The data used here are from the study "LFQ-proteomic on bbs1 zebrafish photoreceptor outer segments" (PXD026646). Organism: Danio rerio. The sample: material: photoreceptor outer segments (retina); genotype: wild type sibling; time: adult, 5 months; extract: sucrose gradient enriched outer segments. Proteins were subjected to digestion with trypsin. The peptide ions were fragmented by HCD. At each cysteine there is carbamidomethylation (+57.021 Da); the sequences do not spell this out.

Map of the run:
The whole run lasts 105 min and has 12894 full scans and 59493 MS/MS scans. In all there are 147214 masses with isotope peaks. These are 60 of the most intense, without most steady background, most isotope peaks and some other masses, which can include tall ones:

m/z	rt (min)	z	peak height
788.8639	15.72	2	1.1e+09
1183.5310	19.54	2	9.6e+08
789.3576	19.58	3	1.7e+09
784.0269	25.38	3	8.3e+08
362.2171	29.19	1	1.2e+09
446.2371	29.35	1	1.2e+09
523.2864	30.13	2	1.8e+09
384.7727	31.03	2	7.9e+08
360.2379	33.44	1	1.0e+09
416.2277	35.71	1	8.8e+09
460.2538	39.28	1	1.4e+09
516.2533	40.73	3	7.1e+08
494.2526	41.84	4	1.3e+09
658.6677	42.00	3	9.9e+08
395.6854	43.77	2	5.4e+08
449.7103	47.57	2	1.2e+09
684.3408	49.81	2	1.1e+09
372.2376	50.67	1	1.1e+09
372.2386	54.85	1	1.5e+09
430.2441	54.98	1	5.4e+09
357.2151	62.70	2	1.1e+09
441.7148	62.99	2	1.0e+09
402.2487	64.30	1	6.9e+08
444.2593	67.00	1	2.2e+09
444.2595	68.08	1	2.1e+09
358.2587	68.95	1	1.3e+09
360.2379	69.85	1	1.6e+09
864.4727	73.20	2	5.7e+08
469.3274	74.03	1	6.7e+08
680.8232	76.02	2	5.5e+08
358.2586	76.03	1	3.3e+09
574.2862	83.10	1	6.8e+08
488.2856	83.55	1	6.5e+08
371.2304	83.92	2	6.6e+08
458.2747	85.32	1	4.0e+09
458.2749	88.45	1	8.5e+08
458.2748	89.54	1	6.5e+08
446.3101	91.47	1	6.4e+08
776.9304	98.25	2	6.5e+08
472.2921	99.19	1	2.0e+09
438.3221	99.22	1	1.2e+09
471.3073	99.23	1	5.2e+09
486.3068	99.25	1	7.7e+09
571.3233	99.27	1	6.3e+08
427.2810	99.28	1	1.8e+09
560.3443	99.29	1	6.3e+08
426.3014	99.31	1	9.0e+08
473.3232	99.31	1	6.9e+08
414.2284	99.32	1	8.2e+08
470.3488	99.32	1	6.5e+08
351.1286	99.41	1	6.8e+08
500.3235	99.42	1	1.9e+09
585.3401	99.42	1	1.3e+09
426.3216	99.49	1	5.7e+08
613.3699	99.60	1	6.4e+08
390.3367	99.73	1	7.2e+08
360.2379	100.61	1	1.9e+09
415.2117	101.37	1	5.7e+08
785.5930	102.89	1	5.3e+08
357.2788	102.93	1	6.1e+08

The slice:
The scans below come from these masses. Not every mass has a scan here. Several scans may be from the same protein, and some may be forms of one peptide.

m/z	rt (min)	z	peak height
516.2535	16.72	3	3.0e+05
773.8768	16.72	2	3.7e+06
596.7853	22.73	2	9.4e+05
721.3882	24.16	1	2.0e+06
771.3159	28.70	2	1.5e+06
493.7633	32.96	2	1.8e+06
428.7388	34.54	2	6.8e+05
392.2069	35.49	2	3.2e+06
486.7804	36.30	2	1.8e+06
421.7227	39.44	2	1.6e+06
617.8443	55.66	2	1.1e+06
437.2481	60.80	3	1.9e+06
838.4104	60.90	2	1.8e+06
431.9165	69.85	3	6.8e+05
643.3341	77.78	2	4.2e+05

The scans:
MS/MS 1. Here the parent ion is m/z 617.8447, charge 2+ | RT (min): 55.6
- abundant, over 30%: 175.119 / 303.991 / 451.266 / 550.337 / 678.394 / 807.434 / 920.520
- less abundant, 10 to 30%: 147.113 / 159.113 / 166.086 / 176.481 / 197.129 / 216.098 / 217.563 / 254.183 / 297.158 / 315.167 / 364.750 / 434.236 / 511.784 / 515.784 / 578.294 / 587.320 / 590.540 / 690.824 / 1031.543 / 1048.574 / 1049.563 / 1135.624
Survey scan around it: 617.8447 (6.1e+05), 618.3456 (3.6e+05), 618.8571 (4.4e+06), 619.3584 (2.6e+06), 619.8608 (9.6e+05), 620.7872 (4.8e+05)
Annotation: 175.119 -> y1; 451.266 -> y3; 550.337 -> y4; 678.394 -> y5; 807.434 -> y6; 920.520 -> y7; 1048.574 -> y8; 315.167 -> b3; 434.236 -> y3-NH3; 1031.543 -> y8-NH3; 515.784 -> y8-H2O 2+; 297.158 -> b3-H2O; 159.113 -> a2; 216.098 -> internal SQ
Peptide candidates: {"VSQLEQVYIR": "99%"}
Source protein: Small nuclear ribonucleoprotein Sm D3 (snrpd3l, Q7ZVB5)

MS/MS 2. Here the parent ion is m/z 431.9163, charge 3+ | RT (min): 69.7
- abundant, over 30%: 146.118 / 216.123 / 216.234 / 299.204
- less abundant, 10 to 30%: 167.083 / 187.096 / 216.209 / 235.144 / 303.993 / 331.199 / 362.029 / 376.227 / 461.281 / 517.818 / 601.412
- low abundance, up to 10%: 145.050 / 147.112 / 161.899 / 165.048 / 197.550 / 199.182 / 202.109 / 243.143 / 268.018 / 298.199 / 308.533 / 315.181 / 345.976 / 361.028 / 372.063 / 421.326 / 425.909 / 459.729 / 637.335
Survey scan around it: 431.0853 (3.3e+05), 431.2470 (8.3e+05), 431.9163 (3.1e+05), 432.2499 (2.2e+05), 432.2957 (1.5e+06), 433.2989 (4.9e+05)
Annotation: 147.112 -> y1; 331.199 -> y3; 376.227 -> y7 2+; 461.281 -> y9 2+; 517.818 -> y10 2+; 425.909 -> p-H2O 3+
Peptide candidates: {"QMLGIHGLLPSK": "90%"}
Source protein: NAD-dependent malic enzyme, mitochondrial isoform X1 (me2, A0AC58JIG3)

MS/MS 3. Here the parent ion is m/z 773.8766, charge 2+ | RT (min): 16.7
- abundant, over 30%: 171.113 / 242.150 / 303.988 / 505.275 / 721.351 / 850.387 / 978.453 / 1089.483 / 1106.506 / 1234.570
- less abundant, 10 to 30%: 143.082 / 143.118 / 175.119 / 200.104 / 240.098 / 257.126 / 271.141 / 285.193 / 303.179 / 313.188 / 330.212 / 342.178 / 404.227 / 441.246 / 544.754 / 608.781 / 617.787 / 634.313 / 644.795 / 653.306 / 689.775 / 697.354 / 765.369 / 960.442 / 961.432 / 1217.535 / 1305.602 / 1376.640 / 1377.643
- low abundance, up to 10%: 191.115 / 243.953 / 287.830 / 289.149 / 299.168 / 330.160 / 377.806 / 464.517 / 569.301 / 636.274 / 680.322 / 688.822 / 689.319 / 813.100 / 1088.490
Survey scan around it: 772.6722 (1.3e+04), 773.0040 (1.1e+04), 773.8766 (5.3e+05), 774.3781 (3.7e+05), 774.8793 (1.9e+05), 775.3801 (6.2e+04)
Annotation: 175.119 -> y1; 303.179 -> y2; 404.227 -> y3; 505.275 -> y4; 634.313 -> y5; 721.351 -> y6; 850.387 -> y7; 978.453 -> y8; 1106.506 -> y9; 1234.570 -> y10; 617.787 -> y10 2+; 1305.602 -> y11; 653.306 -> y11 2+; 1376.640 -> y12; 688.822 -> y12 2+; 171.113 -> b2; 242.150 -> b3; 313.188 -> b4; 441.246 -> b5; 569.301 -> b6; 697.354 -> b7; 960.442 -> y8-H2O; 961.432 -> y8-NH3; 1088.490 -> y9-H2O; 1089.483 -> y9-NH3; 544.754 -> y9-H2O 2+; 1217.535 -> y10-NH3; 608.781 -> y10-H2O 2+; 644.795 -> y11-NH3 2+; 143.118 -> a2; 285.193 -> a4; 765.369 -> p-NH3 2+; 143.082 -> internal AA; 200.104 -> internal AQ; 257.126 -> internal QQ; 271.141 -> internal AAQ; 342.178 -> internal AAAQ; 689.319 -> y12 2+ isotope; 1377.643 -> y12 isotope
Peptide candidates: {"VAAAQQQESETTQR": "99%"}
Source protein: Rhodopsin, like isoform X1 (rhol, A0AC58GQV7)

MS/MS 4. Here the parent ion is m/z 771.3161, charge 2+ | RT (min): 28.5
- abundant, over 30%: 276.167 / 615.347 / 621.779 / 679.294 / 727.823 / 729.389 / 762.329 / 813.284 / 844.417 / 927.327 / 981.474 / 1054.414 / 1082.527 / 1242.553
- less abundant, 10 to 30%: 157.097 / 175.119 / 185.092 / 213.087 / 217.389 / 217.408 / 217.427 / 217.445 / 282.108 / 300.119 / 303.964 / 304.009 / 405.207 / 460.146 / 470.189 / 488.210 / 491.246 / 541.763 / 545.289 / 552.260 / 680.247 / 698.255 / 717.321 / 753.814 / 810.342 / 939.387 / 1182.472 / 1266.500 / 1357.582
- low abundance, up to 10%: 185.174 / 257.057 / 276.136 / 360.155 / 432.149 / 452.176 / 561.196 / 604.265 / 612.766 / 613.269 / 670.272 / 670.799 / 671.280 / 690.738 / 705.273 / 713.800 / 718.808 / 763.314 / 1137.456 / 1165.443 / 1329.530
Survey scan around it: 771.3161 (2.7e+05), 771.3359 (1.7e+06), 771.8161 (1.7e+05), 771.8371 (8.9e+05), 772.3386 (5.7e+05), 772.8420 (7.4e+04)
Annotation: 552.260 -> y6; 810.342 -> y8; 939.387 -> y9; 470.189 -> y9 2+; 1054.414 -> y10; 1182.472 -> y11; 1329.530 -> y12; 713.800 -> y13 2+; 213.087 -> b2; 360.155 -> b3; 488.210 -> b4; 1165.443 -> y11-NH3; 185.092 -> a2
Peptide candidates: {"DPFQDEEEGSSSSK": "90%"}
Source protein: Rhodopsin, like isoform X1 (rhol, A0AC58GQV7)
Apparently also in the isolation window: SPDCTHDNPLETR [z=2] - 175.119 -> y1; 276.167 -> y2; 300.119 -> b3; 405.207 -> y3; 460.146 -> b4; 561.196 -> b5; 615.347 -> y5; 698.255 -> b6; 729.389 -> y6; 813.284 -> b7; 844.417 -> y7; 927.327 -> b8; 981.474 -> y8; 1137.456 -> b10; 1242.553 -> y10; 1266.500 -> b11; 1357.582 -> y11

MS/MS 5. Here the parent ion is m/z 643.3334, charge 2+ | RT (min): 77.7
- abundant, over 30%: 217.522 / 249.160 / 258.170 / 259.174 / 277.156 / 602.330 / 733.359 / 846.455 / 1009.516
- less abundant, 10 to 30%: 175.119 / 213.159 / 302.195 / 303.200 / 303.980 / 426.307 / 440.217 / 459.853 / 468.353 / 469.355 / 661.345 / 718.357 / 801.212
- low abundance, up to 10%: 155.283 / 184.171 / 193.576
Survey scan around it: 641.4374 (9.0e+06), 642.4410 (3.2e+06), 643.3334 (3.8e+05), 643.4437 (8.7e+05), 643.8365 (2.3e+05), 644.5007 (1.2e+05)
Annotation: 175.119 -> y1; 602.330 -> y5; 733.359 -> y6; 846.455 -> y7; 1009.516 -> y8; 277.156 -> b2; 440.217 -> b3; 249.160 -> a2
Peptide candidates: {"YIYLMGIQER": "99%"}
Source protein: NAD-dependent malic enzyme, mitochondrial isoform X1 (me2, A0AC58JIG3)

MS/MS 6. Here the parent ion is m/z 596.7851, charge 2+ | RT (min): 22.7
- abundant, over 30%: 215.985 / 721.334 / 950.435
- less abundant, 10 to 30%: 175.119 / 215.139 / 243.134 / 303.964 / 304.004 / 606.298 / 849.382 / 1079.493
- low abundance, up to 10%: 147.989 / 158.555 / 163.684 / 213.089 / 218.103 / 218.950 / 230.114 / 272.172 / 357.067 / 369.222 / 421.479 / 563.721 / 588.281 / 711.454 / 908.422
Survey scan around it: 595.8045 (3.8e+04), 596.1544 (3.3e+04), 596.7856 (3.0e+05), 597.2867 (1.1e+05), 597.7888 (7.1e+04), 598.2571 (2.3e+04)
Annotation: 175.119 -> y1; 606.298 -> y5; 721.334 -> y6; 849.382 -> y7; 950.435 -> y8; 1079.493 -> y9; 243.134 -> b2; 215.139 -> a2; 588.281 -> p-NH3 2+; 230.114 -> internal TQ
Peptide candidates: {"IETQDTQAMR": "99%"}
Source protein: NAD-dependent malic enzyme, mitochondrial isoform X1 (me2, A0AC58JIG3)

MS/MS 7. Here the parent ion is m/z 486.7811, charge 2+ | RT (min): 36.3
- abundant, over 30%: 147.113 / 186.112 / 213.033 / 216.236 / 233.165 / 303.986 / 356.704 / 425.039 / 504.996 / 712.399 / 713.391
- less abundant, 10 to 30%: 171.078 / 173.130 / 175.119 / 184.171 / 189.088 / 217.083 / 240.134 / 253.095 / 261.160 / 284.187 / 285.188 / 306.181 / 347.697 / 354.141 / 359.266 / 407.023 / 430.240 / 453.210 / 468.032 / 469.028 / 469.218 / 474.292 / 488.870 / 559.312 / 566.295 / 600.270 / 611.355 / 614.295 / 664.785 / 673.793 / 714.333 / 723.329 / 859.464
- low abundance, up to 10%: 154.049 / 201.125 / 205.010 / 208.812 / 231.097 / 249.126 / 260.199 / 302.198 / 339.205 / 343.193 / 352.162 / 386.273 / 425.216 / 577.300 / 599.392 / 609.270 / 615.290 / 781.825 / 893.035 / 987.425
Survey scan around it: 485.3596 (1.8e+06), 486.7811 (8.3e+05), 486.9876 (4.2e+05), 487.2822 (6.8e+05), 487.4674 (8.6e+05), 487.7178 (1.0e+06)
Annotation: 147.113 -> y1; 260.199 -> y2; 359.266 -> y3; 474.292 -> y4; 611.355 -> y5; 306.181 -> y5 2+; 712.399 -> y6; 356.704 -> y6 2+; 859.464 -> y7; 430.240 -> y7 2+; 261.160 -> b2; 614.295 -> b5; 347.697 -> y6-H2O 2+; 233.165 -> a2; 352.162 -> internal HDV; 354.141 -> internal THD; 453.210 -> internal THDV
Peptide candidates: {"LFTHDVIK": "99%"}
Source protein: NAD-dependent malic enzyme, mitochondrial isoform X1 (me2, A0AC58JIG3)

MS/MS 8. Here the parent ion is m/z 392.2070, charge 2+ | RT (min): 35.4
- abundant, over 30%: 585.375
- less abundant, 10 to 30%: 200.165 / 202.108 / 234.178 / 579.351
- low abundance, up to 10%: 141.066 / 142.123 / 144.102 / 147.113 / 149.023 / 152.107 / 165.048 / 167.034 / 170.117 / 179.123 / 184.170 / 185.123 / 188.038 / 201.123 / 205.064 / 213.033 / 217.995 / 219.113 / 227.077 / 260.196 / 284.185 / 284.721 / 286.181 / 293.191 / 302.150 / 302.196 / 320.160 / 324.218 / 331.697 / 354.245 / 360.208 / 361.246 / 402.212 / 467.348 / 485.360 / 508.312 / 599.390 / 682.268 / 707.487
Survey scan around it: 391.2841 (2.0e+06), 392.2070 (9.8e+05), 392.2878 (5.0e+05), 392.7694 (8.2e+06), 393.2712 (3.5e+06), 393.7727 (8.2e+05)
Annotation: 147.113 -> y1; 260.196 -> y2; 361.246 -> y3; 508.312 -> y4; 579.351 -> y5; 205.064 -> b2; 141.066 -> b2-CH4SO; 360.208 -> p-CH4SO 2+
Peptide candidates: {"GM[+15.9949]AFTLK": "90%"}
Source protein: NAD-dependent malic enzyme, mitochondrial isoform X1 (me2, A0AC58JIG3)

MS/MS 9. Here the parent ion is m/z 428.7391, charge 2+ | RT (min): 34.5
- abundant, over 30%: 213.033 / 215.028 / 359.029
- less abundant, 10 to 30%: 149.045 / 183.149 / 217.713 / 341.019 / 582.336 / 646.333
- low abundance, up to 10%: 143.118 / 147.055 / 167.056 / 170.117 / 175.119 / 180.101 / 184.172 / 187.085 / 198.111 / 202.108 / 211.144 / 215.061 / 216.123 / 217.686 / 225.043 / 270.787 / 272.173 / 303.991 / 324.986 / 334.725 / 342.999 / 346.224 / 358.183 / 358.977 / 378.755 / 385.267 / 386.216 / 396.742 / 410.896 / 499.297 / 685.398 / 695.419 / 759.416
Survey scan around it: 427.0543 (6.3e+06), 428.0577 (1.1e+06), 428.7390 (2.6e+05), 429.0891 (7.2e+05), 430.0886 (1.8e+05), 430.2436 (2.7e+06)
Annotation: 175.119 -> y1; 272.173 -> y2; 386.216 -> y3; 499.297 -> y4; 646.333 -> y5; 759.416 -> y6; 211.144 -> b2; 358.183 -> b3; 582.336 -> y5-CH4SO; 695.419 -> y6-CH4SO; 183.149 -> a2; 396.742 -> p-CH4SO 2+
Peptide candidates: {"PLM[+15.9949]LNPR": "90%"}
Source protein: NAD-dependent malic enzyme, mitochondrial isoform X1 (me2, A0AC58JIG3)

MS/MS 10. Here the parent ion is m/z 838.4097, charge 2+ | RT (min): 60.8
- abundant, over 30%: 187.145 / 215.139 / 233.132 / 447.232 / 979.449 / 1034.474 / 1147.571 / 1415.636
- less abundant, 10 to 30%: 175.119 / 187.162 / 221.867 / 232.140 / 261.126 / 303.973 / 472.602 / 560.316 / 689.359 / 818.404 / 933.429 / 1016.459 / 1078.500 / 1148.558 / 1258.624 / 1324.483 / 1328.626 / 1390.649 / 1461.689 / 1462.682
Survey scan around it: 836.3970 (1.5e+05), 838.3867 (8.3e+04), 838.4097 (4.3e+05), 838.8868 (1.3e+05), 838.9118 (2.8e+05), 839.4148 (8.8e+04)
Annotation: 175.119 -> y1; 232.140 -> y2; 447.232 -> y4; 560.316 -> y5; 689.359 -> y6; 818.404 -> y7; 933.429 -> y8; 1034.474 -> y9; 1147.571 -> y10; 1390.649 -> y12; 1461.689 -> y13; 215.139 -> b2; 1016.459 -> y9-H2O; 187.145 -> a2; 1462.682 -> y13 isotope
Peptide candidates: {"TLADQLTDEELSQGR": "99%"}
Source protein: NAD-dependent malic enzyme, mitochondrial isoform X1 (me2, A0AC58JIG3)

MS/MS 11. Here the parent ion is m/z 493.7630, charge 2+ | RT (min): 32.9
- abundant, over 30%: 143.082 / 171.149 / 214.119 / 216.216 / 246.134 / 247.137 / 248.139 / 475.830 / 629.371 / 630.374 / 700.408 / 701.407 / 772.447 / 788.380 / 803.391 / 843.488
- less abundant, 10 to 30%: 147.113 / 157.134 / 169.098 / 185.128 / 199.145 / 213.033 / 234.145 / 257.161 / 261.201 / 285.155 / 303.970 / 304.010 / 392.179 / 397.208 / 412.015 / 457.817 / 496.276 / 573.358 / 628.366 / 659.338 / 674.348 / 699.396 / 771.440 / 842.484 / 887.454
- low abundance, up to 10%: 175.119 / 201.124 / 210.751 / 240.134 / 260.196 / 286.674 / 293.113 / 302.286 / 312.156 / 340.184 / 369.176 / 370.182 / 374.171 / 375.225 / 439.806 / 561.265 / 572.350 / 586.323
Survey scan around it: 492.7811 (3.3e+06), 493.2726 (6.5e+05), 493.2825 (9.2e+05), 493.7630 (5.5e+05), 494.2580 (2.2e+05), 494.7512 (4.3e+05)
Annotation: 147.113 -> y1; 234.145 -> y2; 397.208 -> y3; 496.276 -> y4; 659.338 -> y5; 788.380 -> y6; 887.454 -> y7; 199.145 -> b2; 171.149 -> a2
Peptide candidates: {"VVEYVYSK": "99%"}
Source protein: NAD-dependent malic enzyme, mitochondrial isoform X1 (me2, A0AC58JIG3)
Apparently also in the isolation window: AAAAAGPVDIK [z=2] - 143.082 -> b2; 214.119 -> b3; 260.196 -> y2; 285.155 -> b4; 375.225 -> y3; 628.366 -> y6

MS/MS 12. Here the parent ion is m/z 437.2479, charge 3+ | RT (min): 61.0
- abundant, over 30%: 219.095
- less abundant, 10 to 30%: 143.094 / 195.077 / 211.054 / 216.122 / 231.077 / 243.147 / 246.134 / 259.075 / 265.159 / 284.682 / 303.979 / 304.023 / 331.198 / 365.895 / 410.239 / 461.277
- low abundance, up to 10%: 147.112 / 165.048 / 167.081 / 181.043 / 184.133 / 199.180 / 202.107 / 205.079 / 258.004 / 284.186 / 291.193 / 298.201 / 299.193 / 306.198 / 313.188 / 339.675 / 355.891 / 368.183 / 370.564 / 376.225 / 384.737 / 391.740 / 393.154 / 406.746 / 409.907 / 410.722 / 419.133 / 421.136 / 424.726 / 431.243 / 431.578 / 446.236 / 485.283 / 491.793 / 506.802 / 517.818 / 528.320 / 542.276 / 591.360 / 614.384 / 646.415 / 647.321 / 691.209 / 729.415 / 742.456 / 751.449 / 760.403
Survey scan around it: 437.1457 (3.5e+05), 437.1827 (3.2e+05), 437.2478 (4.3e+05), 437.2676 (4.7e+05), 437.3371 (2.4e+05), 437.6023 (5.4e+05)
Compared with scan 2, the neutral mass is about 15.99 Da heavier. Shared peaks include scan 2's y1, y3, y7 2+, y9 2+ and y10 2+.
Annotation: 147.112 -> y1; 331.198 -> y3; 614.384 -> y6; 751.449 -> y7; 376.225 -> y7 2+; 461.277 -> y9 2+; 517.818 -> y10 2+; 313.188 -> y3-H2O; 259.075 -> b2-NH3; 339.675 -> b6-H2O 2+; 368.183 -> b7-H2O 2+; 424.726 -> b8-H2O 2+; 431.243 -> p-H2O 3+; 431.578 -> p-H2O 3+ isotope
Peptide candidates: {"QM[+15.9949]LGIHGLLPSK": "98%"}
Source protein: NAD-dependent malic enzyme, mitochondrial isoform X1 (me2, A0AC58JIG3)

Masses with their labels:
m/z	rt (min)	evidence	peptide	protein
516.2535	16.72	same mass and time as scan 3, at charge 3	VAAAQQQESETTQR	rhol
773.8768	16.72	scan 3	VAAAQQQESETTQR	rhol
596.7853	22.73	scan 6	IETQDTQAMR	me2
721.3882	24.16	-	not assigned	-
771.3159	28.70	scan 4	DPFQDEEEGSSSSK	rhol
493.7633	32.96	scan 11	VVEYVYSK	me2
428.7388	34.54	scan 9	PLM[+15.9949]LNPR	me2
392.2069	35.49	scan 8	GM[+15.9949]AFTLK	me2
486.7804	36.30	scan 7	LFTHDVIK	me2
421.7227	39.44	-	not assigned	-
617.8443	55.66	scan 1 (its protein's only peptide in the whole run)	VSQLEQVYIR	snrpd3l (rests on one peptide)
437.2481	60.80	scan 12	QM[+15.9949]LGIHGLLPSK	me2
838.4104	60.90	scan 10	TLADQLTDEELSQGR	me2
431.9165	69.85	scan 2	QMLGIHGLLPSK	me2
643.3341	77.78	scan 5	YIYLMGIQER	me2

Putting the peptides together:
- Scans 2, 5, 6, 7, 8, 9, 10, 11 and 12: 8 peptides of NAD-dependent malic enzyme, mitochondrial isoform X1 (me2, A0AC58JIG3). These scans cover residues 27-33, 37-43, 46-67, 82-91, 397-404, 496-510 and 529-536 of its 581 residues.
- Scans 3 and 4: 2 peptides of Rhodopsin, like isoform X1 (rhol, A0AC58GQV7). These scans cover residues 291-304 and 385-398 of its 414 residues.